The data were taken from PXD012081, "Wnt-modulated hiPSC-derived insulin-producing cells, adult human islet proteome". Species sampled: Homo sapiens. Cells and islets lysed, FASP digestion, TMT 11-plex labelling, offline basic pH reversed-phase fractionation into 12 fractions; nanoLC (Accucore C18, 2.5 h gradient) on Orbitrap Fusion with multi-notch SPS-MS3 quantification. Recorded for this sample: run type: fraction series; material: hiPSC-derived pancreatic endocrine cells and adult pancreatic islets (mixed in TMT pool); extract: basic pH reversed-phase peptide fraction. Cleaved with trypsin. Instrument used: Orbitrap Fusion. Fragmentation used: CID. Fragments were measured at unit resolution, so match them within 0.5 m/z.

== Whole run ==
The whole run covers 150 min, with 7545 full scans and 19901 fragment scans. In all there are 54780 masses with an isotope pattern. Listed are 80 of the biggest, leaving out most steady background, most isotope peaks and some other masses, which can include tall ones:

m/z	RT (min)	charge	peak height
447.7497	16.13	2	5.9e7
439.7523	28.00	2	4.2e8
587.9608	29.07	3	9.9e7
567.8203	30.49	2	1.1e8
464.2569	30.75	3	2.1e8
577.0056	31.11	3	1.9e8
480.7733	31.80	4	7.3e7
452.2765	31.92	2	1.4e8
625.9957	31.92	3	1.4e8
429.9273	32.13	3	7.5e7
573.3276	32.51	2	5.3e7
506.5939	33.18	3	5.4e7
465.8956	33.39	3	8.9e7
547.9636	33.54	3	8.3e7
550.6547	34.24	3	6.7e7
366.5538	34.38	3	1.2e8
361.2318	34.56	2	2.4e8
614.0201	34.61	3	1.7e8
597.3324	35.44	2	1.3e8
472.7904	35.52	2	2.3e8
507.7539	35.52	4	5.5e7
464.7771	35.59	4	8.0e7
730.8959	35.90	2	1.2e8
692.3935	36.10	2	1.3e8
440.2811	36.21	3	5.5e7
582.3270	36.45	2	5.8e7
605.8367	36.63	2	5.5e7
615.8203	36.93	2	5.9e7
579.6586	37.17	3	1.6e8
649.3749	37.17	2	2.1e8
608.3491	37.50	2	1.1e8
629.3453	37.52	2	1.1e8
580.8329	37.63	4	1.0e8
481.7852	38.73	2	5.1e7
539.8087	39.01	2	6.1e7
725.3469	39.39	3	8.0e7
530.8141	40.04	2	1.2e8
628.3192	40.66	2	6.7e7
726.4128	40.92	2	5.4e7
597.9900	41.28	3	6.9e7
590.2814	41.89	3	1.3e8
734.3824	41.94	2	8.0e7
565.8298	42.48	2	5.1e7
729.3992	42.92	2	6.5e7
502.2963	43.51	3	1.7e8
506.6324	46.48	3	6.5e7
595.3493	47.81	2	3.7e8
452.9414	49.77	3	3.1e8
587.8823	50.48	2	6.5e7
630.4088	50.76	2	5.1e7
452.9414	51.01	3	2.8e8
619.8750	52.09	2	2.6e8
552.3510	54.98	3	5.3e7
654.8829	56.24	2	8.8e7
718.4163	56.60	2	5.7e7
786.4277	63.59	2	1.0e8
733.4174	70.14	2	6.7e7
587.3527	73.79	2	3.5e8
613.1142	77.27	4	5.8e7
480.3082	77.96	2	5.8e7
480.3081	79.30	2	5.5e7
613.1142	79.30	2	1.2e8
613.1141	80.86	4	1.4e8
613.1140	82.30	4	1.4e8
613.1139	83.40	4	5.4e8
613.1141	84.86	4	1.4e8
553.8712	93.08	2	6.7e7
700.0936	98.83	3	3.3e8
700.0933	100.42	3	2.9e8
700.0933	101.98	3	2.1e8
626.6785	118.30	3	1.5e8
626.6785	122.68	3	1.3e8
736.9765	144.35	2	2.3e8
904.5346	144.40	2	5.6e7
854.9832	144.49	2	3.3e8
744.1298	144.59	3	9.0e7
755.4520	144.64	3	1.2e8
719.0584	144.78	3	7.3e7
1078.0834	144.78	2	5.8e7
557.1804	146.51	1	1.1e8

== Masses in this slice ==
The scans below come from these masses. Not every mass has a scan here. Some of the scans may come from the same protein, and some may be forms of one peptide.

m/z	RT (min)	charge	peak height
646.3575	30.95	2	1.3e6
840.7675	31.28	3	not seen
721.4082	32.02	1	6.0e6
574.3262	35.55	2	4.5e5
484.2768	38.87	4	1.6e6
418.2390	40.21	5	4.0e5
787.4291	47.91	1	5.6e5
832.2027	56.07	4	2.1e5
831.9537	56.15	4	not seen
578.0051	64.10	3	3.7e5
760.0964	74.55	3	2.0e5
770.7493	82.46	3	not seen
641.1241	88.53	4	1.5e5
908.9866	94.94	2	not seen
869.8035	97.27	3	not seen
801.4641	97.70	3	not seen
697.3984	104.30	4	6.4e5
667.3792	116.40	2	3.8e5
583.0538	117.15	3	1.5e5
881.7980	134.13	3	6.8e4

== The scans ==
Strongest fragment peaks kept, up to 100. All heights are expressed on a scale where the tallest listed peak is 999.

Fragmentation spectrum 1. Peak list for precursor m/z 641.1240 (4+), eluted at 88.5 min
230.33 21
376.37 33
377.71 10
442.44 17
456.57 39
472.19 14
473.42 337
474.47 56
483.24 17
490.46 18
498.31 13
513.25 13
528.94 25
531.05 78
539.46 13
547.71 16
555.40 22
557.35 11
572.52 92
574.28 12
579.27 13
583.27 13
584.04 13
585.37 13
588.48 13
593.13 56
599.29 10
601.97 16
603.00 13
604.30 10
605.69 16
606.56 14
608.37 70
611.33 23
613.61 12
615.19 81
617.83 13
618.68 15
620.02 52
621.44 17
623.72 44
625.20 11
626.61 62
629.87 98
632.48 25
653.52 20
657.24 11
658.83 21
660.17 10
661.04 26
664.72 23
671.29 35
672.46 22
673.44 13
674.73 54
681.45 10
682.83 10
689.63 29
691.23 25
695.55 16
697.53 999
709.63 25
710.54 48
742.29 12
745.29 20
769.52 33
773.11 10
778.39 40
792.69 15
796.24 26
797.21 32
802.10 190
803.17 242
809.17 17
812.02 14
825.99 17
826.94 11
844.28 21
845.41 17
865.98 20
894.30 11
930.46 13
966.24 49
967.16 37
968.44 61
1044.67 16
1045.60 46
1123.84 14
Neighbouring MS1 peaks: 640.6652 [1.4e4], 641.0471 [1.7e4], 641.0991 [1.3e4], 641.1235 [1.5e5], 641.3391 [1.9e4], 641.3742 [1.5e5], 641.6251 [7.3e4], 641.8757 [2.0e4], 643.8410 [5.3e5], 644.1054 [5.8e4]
Matches: {"[TMT6plex]-VSRPLELC[Carbamidomethyl]YAPTK[TMT6plex]DPK[TMT6plex]": 0.99}
Source protein: E3 ubiquitin-protein ligase RING1 (RING1, Q06587)
Assigned peaks: y1 +K[TMT6plex] 376.37 | y2 +P 473.42 | y8^2 689.63 | y9^2 +C[Carbamidomethyl] 769.52 | b3 +[TMT6plex]-VSR 572.52 | b8^2 593.13 | b9^2 +Y 674.73 | b14^3 697.53 | b3-17 555.40 | y2 isotope 474.47

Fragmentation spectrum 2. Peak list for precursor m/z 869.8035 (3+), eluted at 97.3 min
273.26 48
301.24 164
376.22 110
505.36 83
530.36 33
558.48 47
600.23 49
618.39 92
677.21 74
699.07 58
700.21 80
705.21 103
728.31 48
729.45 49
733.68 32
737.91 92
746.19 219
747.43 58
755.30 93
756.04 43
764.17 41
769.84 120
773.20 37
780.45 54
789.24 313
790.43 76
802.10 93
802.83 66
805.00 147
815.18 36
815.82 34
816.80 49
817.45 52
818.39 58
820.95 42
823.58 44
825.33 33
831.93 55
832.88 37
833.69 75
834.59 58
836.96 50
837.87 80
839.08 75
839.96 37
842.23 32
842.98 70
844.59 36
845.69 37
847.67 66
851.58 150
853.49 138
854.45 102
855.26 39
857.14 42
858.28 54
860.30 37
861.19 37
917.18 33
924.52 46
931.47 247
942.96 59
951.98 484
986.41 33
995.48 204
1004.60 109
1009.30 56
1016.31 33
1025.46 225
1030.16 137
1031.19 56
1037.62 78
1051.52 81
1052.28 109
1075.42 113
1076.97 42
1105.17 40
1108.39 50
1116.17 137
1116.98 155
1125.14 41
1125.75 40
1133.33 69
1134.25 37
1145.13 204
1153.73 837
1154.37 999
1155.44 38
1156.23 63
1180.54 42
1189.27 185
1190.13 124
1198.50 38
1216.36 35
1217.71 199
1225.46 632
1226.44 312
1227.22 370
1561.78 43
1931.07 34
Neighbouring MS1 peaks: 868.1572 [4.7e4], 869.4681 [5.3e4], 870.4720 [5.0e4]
Matches: {"[TMT6plex]-APC[Carbamidomethyl]FPVESK[TMT6plex]EEEQIEK[TMT6plex]": 0.99}
Source protein: Microtubule-associated protein 2 (MAP2, P11137)
Assigned peaks: y1 +K[TMT6plex] 376.22 | y2 +E 505.36 | y3 +I 618.39 | y6 +EEQ 1004.60 | y7 +E 1133.33 | y9^2 +SK[TMT6plex] 789.24 | y12^2 +PVE 951.98 | y13^2 +F 1025.46 | y15^2 +PC[Carbamidomethyl] 1154.37 | y15^3 769.84 | b1 +[TMT6plex]-A 301.24 | b4 +PC[Carbamidomethyl]F 705.21 | b7 +PVE 1030.16 | b9^2 +SK[TMT6plex] 737.91 | b12^2 +EEE 931.47 | b13^2 +Q 995.48 | b14^2 +I 1052.28 | b15^2 +E 1116.98 | y3-18 600.23 | y4-18 728.31 | y15-18^2 1145.13 | y4 or y8^2 746.19 | b5 or b10^2 802.10 | b7 isotope 1031.19 | y7 isotope 1134.25

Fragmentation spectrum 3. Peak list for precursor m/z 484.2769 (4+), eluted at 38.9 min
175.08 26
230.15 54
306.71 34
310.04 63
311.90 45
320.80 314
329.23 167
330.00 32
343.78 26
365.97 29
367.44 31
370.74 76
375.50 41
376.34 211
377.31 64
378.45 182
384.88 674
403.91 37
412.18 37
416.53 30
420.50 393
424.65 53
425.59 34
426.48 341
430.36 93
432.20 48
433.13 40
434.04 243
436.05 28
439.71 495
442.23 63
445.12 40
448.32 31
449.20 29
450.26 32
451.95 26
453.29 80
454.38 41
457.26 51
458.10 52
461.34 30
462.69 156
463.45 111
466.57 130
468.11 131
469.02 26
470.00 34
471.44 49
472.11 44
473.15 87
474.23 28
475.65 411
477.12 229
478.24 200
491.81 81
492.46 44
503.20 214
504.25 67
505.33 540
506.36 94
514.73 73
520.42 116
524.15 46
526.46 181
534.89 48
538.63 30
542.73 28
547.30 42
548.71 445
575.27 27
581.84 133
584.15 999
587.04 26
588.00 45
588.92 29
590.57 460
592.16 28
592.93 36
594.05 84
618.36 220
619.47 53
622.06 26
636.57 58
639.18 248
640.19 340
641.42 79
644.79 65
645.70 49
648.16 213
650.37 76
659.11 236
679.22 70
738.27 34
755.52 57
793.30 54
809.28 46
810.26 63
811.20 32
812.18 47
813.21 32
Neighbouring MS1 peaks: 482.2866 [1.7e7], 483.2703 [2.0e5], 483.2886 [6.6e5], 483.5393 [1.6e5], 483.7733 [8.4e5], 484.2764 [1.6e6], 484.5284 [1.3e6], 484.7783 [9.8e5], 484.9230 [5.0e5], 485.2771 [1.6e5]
Matches: {"[TMT6plex]-GSEHQAIVQHLEK[TMT6plex]": 0.99}
Source protein: Protein RRP5 homolog (PDCD11, Q14690)
Assigned peaks: y1 +K[TMT6plex] 376.34 | y2 +E 505.33 | y3 +L 618.36 | y4 +H 755.52 | y4^2 378.45 | y6^2 +VQ 491.81 | y7^2 +I 548.71 | y8^2 +A 584.15 | y9^2 +Q 648.16 | b3 +[TMT6plex]-GSE 503.20 | b4 +H 640.19 | b4^2 320.80 | b5^2 +Q 384.88 | b6^2 +A 420.50 | b8^2 +IV 526.46 | b9^2 +Q 590.57 | b10^2 +H 659.11 | b10^3 439.71 | b12^3 +LE 520.42 | y1 isotope 377.31 | b3 isotope 504.25 | y2 isotope 506.36 | y3 isotope 619.47

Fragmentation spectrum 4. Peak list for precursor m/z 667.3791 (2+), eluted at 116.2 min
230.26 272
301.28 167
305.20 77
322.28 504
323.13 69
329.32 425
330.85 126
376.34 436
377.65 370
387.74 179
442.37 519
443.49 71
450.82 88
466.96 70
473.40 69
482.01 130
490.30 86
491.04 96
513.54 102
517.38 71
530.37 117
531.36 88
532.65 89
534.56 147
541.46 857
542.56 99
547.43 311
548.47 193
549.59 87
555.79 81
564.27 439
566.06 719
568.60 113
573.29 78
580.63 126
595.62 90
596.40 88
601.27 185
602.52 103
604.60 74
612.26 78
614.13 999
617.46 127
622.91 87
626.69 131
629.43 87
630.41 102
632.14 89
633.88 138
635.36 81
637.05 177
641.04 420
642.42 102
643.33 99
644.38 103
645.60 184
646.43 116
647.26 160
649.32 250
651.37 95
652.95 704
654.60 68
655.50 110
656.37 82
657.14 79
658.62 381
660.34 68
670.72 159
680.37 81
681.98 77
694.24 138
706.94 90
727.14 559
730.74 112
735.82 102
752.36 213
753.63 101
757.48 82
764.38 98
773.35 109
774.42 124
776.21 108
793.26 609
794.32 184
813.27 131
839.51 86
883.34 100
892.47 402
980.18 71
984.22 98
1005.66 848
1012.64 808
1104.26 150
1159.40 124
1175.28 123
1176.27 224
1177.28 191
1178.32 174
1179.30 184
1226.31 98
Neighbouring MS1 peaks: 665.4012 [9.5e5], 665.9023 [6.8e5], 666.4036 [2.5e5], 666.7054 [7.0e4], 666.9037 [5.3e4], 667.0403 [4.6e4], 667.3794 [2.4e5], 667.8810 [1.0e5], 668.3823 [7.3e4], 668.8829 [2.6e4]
Matches: {"[TMT6plex]-VIVPNMEFR": 0.99}
Source protein: Exportin-2 (CSE1L, P55060)
Assigned peaks: y2 +FR 322.28 | y6 793.26 | y7 +V 892.47 | y8 +I 1005.66 | b1 +[TMT6plex]-V 329.32 | b2 +I 442.37 | b3 +V 541.46 | b7 1012.64 | y2-17 305.20 | a1 301.28 | a3 513.54 | precursor-18^2 658.62 | b2 isotope 443.49 | b3 isotope 542.56 | y6 isotope 794.32

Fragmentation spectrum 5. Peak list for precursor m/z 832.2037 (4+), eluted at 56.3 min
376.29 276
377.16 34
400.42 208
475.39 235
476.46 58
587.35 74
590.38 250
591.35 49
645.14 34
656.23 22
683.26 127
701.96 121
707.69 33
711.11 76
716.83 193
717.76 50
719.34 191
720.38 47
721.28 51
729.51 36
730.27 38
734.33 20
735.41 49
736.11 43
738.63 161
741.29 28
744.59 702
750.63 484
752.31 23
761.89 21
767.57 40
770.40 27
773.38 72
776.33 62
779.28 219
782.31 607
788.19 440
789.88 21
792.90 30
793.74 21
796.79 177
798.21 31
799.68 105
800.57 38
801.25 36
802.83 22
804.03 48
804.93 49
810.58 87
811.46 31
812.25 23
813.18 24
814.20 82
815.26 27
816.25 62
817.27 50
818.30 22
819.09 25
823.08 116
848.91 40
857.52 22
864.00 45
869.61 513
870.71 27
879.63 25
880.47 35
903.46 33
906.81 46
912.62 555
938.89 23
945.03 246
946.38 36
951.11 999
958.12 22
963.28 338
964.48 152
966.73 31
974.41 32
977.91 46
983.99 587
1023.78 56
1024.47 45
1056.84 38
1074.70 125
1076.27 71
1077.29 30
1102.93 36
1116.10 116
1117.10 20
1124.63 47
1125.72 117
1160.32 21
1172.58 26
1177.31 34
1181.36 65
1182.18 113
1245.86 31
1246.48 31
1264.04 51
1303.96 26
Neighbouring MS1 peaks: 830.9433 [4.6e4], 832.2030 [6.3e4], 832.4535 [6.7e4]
Matches: {"[TMT6plex]-K[TMT6plex]PDGVK[TMT6plex]ESTESSNTTIEDEDVK[TMT6plex] as its M+1 isotope": 0.85, "[TMT6plex]-K[TMT6plex]PDGVK[TMT6plex]ESTESSN[Deamidated]TTIEDEDVK[TMT6plex]": 0.10}
Source protein: Calcium/calmodulin-dependent protein kinase type II subunit delta (CAMK2D, Q13557)
Assigned peaks, taking the likeliest candidate: y1 +K[TMT6plex] 376.29 | y2 +V 475.39 | y3 +D 590.38 | y4 +E 719.34 | b1 +[TMT6plex]-K[TMT6plex] 587.35 | b3^2 +PD 400.42 | b13^3 683.26 | b14^2 +T 1074.70 | b14^3 716.83 | b15^3 +T 750.63 | b16^3 +I 788.19 | b18^3 +ED 869.61 | b19^3 +E 912.62 | b20^3 +D 951.11 | b21^3 +V 983.99 | b15-18^2 1116.10 | y1 isotope 377.16 | y2 isotope 476.46 | y3 isotope 591.35 | y4 isotope 720.38

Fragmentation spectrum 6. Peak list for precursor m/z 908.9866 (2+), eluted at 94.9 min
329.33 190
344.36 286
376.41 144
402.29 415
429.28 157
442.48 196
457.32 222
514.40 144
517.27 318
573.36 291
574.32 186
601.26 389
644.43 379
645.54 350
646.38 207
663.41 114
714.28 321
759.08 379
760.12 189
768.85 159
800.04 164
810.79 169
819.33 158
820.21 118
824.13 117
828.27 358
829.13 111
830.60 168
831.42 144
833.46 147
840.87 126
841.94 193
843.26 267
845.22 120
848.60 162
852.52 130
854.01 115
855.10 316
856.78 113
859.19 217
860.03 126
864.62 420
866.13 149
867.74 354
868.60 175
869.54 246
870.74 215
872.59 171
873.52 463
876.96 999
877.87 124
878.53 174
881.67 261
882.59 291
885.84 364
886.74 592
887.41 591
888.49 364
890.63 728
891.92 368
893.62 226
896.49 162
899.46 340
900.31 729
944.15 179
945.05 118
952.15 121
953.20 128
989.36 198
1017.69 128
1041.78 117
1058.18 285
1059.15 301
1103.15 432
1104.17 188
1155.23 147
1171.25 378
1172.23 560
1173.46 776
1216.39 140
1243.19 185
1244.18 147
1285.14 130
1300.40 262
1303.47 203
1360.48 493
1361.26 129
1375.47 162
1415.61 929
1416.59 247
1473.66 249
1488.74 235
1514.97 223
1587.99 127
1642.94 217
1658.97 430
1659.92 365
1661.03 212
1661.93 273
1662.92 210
Matches: {"[TMT6plex]-NLGSINTELQ[Deamidated]DVQR": 0.95}
Source protein: Vesicle-trafficking protein SEC22b (SEC22B, O75396)
Assigned peaks: y3 +VQR 402.29 | y4 +D 517.27 | y6 +LQ[Deamidated] 759.08 | y8 +TE 989.36 | y9 +N 1103.15 | y10 +I 1216.39 | y11 +S 1303.47 | y12 +G 1360.48 | y13 +L 1473.66 | b2 +[TMT6plex]-NL 457.32 | b4 +GS 601.26 | b5 +I 714.28 | b6 +N 828.27 | b10 1300.40 | b11 +D 1415.61 | a2 429.28 | y6 isotope 760.12 | b6 isotope 829.13 | y9 isotope 1104.17 | b11 isotope 1416.59

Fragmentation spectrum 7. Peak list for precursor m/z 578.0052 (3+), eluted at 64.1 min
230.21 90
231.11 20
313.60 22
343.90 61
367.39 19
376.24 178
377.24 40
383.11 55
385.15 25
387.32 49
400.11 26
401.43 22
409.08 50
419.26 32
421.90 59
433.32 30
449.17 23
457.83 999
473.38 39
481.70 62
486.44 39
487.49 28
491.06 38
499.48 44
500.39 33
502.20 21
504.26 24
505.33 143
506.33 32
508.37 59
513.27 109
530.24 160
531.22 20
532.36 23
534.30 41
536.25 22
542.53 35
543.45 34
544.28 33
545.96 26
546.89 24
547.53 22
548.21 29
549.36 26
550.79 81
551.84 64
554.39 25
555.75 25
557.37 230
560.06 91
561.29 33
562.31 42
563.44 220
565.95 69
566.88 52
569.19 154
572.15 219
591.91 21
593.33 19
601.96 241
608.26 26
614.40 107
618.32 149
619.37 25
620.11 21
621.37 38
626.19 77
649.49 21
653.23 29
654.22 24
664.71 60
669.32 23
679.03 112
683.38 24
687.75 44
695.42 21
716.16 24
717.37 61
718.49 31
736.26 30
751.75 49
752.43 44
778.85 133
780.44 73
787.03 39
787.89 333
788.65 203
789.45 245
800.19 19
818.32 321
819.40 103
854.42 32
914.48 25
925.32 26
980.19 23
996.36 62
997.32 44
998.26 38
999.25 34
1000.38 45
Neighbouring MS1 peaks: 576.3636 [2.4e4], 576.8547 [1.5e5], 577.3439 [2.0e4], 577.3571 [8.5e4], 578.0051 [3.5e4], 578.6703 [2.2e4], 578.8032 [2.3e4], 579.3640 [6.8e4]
Matches: {"[TMT6plex]-ANDRLDTVLEK[TMT6plex]": 0.99}
Source protein: Microtubule-associated protein 2 (MAP2, P11137)
Assigned peaks: y1 +K[TMT6plex] 376.24 | y2 +E 505.33 | y3 +L 618.32 | y4 +V 717.37 | y5 +T 818.32 | y8^2 +RLD 601.96 | b3 +[TMT6plex]-AND 530.24 | b6 +RLD 914.48 | b6^2 457.83 | b9^2 +TVL 614.40 | b10^2 +E 679.03 | b3-17 513.27 | a3 502.20 | precursor-18^3 572.15 | y1 isotope 377.24 | y2 isotope 506.33 | b3 isotope 531.22 | y3 isotope 619.37 | y4 isotope 718.49 | y5 isotope 819.40

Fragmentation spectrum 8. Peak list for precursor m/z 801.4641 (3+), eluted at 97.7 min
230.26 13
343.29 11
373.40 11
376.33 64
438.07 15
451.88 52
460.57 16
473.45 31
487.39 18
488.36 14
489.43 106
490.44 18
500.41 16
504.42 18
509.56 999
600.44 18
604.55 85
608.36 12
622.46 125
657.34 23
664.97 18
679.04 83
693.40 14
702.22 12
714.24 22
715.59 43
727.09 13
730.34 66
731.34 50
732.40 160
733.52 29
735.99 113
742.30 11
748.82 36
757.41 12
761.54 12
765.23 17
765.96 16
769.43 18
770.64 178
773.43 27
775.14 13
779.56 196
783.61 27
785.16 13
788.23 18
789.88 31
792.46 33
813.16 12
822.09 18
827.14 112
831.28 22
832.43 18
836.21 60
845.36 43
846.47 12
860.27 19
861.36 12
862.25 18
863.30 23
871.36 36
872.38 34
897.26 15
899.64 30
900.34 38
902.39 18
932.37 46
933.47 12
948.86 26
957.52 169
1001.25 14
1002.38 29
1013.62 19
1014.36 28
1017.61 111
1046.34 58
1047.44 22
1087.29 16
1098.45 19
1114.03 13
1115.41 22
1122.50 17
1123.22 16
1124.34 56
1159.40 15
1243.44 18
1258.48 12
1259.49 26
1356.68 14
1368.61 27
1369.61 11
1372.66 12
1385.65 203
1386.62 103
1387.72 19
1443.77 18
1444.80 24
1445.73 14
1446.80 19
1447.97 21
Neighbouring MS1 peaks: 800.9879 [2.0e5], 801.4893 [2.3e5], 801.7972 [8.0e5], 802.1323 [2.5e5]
Matches: {"[TMT6plex]-SK[TMT6plex]VEDPEINSIQDIK[TMT6plex]": 0.99}
Source protein: Protein RRP5 homolog (PDCD11, Q14690)
Assigned peaks: y1 +K[TMT6plex] 376.33 | y2 +I 489.43 | y3 +D 604.55 | y4 +Q 732.40 | y5 +I 845.36 | y6 +S 932.37 | y10 1385.65 | b3 +[TMT6plex]-SK[TMT6plex]V 773.43 | b4^2 +E 451.88 | b5 +D 1017.61 | b5^2 509.56 | b7^2 +PE 622.46 | b8^2 +I 679.04 | b9^2 +N 735.99 | b10^2 +S 779.56 | b11^2 +I 836.21 | b13^2 +QD 957.52 | b14^2 +I 1014.36 | b2-17 657.34 | b10-18^2 770.64 | b11-18^2 827.14 | y2 isotope 490.44 | y4 isotope 733.52 | y5 isotope 846.47 | y6 isotope 933.47 | y10 isotope 1386.62

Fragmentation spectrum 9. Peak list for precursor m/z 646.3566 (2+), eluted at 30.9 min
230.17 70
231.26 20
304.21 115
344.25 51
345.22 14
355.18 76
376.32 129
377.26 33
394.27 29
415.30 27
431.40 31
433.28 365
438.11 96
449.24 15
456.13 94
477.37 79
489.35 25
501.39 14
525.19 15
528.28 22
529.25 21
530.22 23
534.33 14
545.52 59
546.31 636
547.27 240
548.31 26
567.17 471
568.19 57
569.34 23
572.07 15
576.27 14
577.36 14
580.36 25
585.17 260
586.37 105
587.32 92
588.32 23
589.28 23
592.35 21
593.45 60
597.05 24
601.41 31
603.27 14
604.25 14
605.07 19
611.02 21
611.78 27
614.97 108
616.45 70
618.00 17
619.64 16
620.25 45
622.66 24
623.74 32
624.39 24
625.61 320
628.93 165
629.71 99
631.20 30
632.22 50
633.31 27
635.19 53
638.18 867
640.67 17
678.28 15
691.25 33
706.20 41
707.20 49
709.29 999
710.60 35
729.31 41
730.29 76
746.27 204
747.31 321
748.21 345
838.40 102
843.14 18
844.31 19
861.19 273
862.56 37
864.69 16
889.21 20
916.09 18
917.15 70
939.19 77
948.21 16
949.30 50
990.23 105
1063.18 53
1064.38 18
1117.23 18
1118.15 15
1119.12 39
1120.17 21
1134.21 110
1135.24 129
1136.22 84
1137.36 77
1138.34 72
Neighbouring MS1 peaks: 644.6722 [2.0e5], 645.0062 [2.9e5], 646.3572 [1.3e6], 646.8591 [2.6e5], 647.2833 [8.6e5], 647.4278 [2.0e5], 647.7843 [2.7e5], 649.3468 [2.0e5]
Matches: {"[TMT6plex]-NSDC[Carbamidomethyl]PLK[TMT6plex]": 0.99}
Source protein: Dystonin (DST, Q03001)
Assigned peaks: y1 +K[TMT6plex] 376.32 | y2 +L 489.35 | y4 +C[Carbamidomethyl]P 746.27 | y5 +D 861.19 | b1 +[TMT6plex]-N 344.25 | b3 +SD 546.31 | b4 +C[Carbamidomethyl] 706.20 | y4-17 729.31 | b3-18 528.28 | precursor-17^2 638.18 | y1 isotope 377.26 | b3 isotope 547.27

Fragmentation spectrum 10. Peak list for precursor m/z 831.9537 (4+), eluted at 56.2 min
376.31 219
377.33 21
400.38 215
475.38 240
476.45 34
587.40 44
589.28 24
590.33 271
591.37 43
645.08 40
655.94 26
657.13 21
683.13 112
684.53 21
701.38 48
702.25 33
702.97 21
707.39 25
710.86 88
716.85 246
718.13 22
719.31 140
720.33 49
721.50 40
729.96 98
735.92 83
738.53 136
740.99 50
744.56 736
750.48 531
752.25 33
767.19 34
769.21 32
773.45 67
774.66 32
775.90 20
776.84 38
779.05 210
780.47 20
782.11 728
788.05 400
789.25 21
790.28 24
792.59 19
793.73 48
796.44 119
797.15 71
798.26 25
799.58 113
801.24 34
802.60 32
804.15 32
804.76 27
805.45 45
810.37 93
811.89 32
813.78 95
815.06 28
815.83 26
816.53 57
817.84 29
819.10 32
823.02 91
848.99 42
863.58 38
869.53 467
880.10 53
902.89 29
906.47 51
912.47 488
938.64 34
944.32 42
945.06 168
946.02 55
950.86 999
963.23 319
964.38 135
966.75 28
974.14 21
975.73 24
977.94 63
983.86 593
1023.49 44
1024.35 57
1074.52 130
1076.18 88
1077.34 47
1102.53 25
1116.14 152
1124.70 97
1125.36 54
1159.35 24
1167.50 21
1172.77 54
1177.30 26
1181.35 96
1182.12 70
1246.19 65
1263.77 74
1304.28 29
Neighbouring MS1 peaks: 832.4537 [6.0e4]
Matches: {"[TMT6plex]-K[TMT6plex]PDGVK[TMT6plex]ESTESSNTTIEDEDVK[TMT6plex]": 0.99}
Source protein: Calcium/calmodulin-dependent protein kinase type II subunit delta (CAMK2D, Q13557)
Assigned peaks: y1 +K[TMT6plex] 376.31 | y2 +V 475.38 | y3 +D 590.33 | y4 +E 719.31 | y6 +ED 963.23 | y19^2 1263.77 | b1 +[TMT6plex]-K[TMT6plex] 587.40 | b2 +P 684.53 | b3 +D 799.58 | b3^2 400.38 | b13^3 683.13 | b14^2 +T 1074.52 | b14^3 716.85 | b15^3 +T 750.48 | b18^3 +IED 869.53 | b19^3 +E 912.47 | b20^3 +D 950.86 | b21^3 +V 983.86 | b15-18^2 1116.14 | y1 isotope 377.33 | y2 isotope 476.45 | y3 isotope 591.37 | y4 isotope 720.33 | y6 isotope 964.38

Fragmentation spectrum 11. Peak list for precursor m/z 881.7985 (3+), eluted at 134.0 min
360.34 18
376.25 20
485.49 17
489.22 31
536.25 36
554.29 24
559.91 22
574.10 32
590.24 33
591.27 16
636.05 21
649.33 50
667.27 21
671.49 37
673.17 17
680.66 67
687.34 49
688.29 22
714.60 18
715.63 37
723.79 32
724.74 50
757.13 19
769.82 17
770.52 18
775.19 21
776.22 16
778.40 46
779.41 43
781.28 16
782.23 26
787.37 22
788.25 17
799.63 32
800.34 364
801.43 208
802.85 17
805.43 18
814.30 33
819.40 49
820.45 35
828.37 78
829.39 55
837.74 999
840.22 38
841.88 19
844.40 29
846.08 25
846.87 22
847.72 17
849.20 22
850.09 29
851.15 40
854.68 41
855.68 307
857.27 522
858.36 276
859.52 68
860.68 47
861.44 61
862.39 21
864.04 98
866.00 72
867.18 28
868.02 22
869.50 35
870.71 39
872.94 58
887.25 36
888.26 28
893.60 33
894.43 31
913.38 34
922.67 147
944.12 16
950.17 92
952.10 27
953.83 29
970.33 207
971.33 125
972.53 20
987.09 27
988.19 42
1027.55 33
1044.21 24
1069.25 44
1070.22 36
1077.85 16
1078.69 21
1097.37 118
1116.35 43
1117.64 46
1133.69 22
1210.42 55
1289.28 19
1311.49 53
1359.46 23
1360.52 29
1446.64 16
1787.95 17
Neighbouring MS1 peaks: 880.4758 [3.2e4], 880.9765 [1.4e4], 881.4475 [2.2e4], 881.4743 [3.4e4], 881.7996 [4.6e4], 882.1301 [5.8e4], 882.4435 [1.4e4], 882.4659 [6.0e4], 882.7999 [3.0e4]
Matches: {"[TMT6plex]-SEQLLSTQGDASQVIGPLTEGQR": 0.99}
Source protein: Conserved oligomeric Golgi complex subunit 5 (COG5, Q9UP83)
Assigned peaks: y4 489.22 | y8 857.27 | y9 +I 970.33 | b3 +[TMT6plex]-SEQ 574.10 | b4 +L 687.34 | b6 +LS 887.25 | b11 1359.46 | b12 +S 1446.64 | b12^2 723.79 | b14^2 +QV 837.74 | y7 or b5 800.34 | b16^2 or y18^2 922.67 | b4 isotope 688.29 | y8 isotope 858.36 | y9 isotope 971.33

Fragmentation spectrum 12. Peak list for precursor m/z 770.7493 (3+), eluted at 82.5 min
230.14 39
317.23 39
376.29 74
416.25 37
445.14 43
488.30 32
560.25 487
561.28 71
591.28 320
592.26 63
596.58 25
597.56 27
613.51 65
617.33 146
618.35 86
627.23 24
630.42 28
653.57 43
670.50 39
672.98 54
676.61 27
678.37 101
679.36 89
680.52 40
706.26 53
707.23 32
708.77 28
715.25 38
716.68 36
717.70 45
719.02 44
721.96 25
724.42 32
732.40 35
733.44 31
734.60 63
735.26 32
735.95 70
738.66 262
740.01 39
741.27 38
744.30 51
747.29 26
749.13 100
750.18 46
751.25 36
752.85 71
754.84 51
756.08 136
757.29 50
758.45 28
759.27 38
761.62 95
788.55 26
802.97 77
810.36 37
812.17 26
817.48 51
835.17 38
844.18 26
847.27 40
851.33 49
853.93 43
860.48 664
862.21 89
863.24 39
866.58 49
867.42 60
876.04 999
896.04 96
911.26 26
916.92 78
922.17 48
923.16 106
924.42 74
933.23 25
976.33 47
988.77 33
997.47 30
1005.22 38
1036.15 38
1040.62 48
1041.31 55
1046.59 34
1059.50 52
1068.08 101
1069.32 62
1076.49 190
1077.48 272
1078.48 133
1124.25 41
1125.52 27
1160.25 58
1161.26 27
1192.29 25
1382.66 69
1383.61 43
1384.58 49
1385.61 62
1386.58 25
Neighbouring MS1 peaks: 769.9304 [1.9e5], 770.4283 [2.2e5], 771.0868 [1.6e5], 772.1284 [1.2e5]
Matches: {"[TMT6plex]-SQDGPYQIK[TMT6plex]EDITTTR": 0.99}
Source protein: Receptor-type tyrosine-protein phosphatase S (PTPRS, Q13332)
Assigned peaks: y5 591.28 | y6 +D 706.26 | y13^2 876.04 | b1 +[TMT6plex]-S 317.23 | b2 +Q 445.14 | b3 +D 560.25 | b4 +G 617.33 | b9^2 738.66 | b11^2 +ED 860.48 | b3 isotope 561.28 | y5 isotope 592.26 | y6 isotope 707.23

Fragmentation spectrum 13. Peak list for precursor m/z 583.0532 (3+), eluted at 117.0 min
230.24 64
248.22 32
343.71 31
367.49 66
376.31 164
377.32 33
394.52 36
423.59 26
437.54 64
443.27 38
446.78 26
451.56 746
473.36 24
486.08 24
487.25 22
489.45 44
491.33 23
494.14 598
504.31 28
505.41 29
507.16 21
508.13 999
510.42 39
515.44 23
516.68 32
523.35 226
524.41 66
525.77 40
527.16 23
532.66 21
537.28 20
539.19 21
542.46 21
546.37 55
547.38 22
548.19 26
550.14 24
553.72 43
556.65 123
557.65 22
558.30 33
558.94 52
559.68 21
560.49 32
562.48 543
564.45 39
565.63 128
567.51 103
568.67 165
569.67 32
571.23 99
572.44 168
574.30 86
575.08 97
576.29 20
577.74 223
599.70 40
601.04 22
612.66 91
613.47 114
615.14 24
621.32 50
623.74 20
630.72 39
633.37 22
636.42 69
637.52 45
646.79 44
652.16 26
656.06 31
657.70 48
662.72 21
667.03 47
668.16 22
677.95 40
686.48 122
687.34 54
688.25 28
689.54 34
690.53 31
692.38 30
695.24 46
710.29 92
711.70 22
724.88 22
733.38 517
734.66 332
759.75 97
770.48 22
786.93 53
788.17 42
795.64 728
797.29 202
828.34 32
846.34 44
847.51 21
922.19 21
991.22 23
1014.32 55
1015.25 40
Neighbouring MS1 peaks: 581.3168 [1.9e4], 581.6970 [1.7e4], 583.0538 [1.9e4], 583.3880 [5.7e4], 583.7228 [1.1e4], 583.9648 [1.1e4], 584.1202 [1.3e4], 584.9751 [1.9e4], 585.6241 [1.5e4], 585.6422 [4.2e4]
Matches: {"[TMT6plex]-VK[TMT6plex]TNLPIFK[TMT6plex]": 0.99}
Source protein: Sorting nexin-3 (SNX3, O60493)
Assigned peaks: y1 +K[TMT6plex] 376.31 | y2 +F 523.35 | y3 +I 636.42 | y4 +P 733.38 | y8^2 710.29 | b4^2 451.56 | b5^2 +L 508.13 | b6^2 +P 556.65 | b7^2 +I 612.66 | b2 or b8^2 686.48 | y1 isotope 377.32 | y2 isotope 524.41

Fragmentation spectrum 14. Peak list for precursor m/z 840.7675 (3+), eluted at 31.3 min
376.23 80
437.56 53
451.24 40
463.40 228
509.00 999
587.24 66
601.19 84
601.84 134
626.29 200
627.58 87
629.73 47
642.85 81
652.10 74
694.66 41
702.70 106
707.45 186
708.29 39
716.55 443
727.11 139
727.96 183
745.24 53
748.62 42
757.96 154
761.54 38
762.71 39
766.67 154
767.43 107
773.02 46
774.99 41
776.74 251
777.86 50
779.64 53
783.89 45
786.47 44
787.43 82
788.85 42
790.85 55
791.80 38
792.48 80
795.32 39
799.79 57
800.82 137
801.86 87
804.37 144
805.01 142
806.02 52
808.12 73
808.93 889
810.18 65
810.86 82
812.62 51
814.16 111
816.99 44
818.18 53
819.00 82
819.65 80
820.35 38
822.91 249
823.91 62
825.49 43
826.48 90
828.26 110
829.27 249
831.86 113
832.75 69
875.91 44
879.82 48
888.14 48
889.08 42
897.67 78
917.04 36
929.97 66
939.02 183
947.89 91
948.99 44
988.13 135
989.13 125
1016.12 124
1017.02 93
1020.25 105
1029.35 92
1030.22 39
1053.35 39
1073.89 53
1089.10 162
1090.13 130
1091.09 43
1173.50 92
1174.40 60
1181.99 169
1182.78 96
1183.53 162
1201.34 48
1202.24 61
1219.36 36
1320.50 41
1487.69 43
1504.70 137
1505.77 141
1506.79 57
Matches: {"[TMT6plex]-K[TMT6plex]ENADGQTETC[Carbamidomethyl]TTYSK[TMT6plex]": 0.99}
Source protein: Phagosome assembly factor 1 (PHAF1, Q9BSU1)
Assigned peaks: y1 +K[TMT6plex] 376.23 | y2 +S 463.40 | y3 +Y 626.29 | y4 +T 727.11 | y5 +T 828.26 | y11 1504.70 | y12^2 +D 810.86 | b1 +[TMT6plex]-K[TMT6plex] 587.24 | b5^2 509.00 | b13^2 947.89 | b14^2 +Y 1029.35 | b7-18 1183.53 | b8-18^2 642.85 | b9-18^2 707.45 | b10-18^2 757.96 | b13-18^2 939.02 | b9^2 or b2 716.55 | y11 isotope 1505.77

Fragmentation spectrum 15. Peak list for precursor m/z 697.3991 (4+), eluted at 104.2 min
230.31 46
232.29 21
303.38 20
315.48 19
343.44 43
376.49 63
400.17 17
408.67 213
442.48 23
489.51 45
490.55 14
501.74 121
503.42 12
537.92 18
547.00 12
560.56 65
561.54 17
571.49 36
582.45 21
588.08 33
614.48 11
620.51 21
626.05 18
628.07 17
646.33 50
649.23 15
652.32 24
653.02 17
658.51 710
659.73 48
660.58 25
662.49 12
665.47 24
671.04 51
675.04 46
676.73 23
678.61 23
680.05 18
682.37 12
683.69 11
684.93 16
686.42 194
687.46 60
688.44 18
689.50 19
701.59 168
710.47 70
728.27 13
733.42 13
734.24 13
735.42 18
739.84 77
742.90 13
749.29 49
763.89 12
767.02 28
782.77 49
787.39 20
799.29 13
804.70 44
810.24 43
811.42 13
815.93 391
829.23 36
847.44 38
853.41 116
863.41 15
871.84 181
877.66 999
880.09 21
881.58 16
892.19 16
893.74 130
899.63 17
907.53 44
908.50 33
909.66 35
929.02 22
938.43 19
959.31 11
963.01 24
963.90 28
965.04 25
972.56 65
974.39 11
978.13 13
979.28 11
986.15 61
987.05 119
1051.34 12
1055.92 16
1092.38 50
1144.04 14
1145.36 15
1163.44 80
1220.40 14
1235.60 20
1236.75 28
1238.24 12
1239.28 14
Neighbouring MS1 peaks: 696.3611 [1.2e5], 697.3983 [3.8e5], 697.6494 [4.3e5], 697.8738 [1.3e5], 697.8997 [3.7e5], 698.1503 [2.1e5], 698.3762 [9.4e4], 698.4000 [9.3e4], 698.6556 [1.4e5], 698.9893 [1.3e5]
Matches: {"[TMT6plex]-IVEDEPNK[TMT6plex]IC[Carbamidomethyl]EADRVAIK[TMT6plex]": 0.99}
Source protein: Exportin-2 (CSE1L, P55060)
Assigned peaks: y1 +K[TMT6plex] 376.49 | y2 +I 489.51 | y3 +A 560.56 | y7^2 501.74 | y9^2 +C[Carbamidomethyl]E 646.33 | y13^3 658.51 | b1 +[TMT6plex]-I 343.44 | b2 +V 442.48 | b3 +E 571.49 | b4 +D 686.42 | b9^2 749.29 | b10^2 +C[Carbamidomethyl] 829.23 | b11^2 +E 893.74 | y5^2 or b5^2 408.67 | y5 or y17^3 815.93 | y2 isotope 490.55 | y3 isotope 561.54 | b4 isotope 687.46

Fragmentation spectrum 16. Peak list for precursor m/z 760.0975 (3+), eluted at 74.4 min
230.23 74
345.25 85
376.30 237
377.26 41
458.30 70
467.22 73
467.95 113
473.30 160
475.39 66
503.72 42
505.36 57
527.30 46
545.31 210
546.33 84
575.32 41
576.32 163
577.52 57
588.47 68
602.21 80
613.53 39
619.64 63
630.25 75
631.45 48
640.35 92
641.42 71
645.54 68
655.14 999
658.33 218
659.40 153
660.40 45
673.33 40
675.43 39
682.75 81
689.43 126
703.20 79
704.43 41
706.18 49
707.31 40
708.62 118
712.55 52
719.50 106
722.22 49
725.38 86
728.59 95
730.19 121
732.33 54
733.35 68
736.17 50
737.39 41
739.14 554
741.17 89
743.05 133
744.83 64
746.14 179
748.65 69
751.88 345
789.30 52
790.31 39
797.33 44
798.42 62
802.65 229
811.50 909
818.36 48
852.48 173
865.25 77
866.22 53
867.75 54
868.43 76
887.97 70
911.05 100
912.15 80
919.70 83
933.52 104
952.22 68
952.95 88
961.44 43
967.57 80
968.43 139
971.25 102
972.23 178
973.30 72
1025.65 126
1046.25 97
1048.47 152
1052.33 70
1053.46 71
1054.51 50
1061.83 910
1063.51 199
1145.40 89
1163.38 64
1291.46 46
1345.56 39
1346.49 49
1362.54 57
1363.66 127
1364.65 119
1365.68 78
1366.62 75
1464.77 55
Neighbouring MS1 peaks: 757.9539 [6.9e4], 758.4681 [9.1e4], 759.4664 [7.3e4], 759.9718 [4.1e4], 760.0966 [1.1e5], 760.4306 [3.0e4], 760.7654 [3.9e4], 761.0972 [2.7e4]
Matches: {"[TMT6plex]-DLSIPTDASSEK[TMT6plex]AEK[TMT6plex]": 0.90}
Source protein: Microtubule-associated protein 2 (MAP2, P11137)
Assigned peaks: y1 +K[TMT6plex] 376.30 | y2 +E 505.36 | y3 +A 576.32 | y4 +K[TMT6plex] 933.52 | y12^2 867.75 | y13^2 +S 911.05 | y14^2 +L 967.57 | b1 +[TMT6plex]-D 345.25 | b2 +L 458.30 | b3 +S 545.31 | b4 +I 658.33 | b11 1345.56 | b11^2 673.33 | b14^2 +K[TMT6plex]AE 952.22 | b3-18 527.30 | b4-18 640.35 | y1 isotope 377.26 | b3 isotope 546.33 | y3 isotope 577.52

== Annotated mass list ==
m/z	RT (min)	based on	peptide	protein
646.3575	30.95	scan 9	[TMT6plex]-NSDC[Carbamidomethyl]PLK[TMT6plex]	DST
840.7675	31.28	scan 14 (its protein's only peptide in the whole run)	[TMT6plex]-K[TMT6plex]ENADGQTETC[Carbamidomethyl]TTYSK[TMT6plex]	PHAF1 (rests on one peptide)
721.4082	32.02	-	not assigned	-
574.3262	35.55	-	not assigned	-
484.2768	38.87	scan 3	[TMT6plex]-GSEHQAIVQHLEK[TMT6plex]	PDCD11
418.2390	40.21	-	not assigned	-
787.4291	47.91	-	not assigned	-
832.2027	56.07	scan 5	[TMT6plex]-K[TMT6plex]PDGVK[TMT6plex]ESTESSNTTIEDEDVK[TMT6plex] as its M+1 isotope	CAMK2D
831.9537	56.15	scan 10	[TMT6plex]-K[TMT6plex]PDGVK[TMT6plex]ESTESSNTTIEDEDVK[TMT6plex]	CAMK2D
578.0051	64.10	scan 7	[TMT6plex]-ANDRLDTVLEK[TMT6plex]	MAP2
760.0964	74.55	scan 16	[TMT6plex]-DLSIPTDASSEK[TMT6plex]AEK[TMT6plex]	MAP2
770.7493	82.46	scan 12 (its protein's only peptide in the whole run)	[TMT6plex]-SQDGPYQIK[TMT6plex]EDITTTR	PTPRS (rests on one peptide)
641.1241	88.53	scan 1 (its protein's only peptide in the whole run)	[TMT6plex]-VSRPLELC[Carbamidomethyl]YAPTK[TMT6plex]DPK[TMT6plex]	RING1 (rests on one peptide)
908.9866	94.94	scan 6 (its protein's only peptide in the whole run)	[TMT6plex]-NLGSINTELQ[Deamidated]DVQR	SEC22B (rests on one peptide)
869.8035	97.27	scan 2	[TMT6plex]-APC[Carbamidomethyl]FPVESK[TMT6plex]EEEQIEK[TMT6plex]	MAP2
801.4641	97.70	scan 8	[TMT6plex]-SK[TMT6plex]VEDPEINSIQDIK[TMT6plex]	PDCD11
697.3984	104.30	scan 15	[TMT6plex]-IVEDEPNK[TMT6plex]IC[Carbamidomethyl]EADRVAIK[TMT6plex]	CSE1L
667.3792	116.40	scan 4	[TMT6plex]-VIVPNMEFR	CSE1L
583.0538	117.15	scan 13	[TMT6plex]-VK[TMT6plex]TNLPIFK[TMT6plex]	SNX3
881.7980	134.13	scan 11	[TMT6plex]-SEQLLSTQGDASQVIGPLTEGQR	COG5

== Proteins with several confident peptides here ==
- Scans 2, 7 and 16: 3 peptides of Microtubule-associated protein 2 (MAP2, P11137). These scans cover residues 756-771, 956-966 and 1003-1017 of its 1827 residues.
- Scans 3 and 8: 2 peptides of Protein RRP5 homolog (PDCD11, Q14690). These scans cover residues 925-937 and 1308-1322 of its 1871 residues.
- Scans 4 and 15: 2 peptides of Exportin-2 (CSE1L, P55060). These scans cover residues 76-93 and 347-355 of its 971 residues.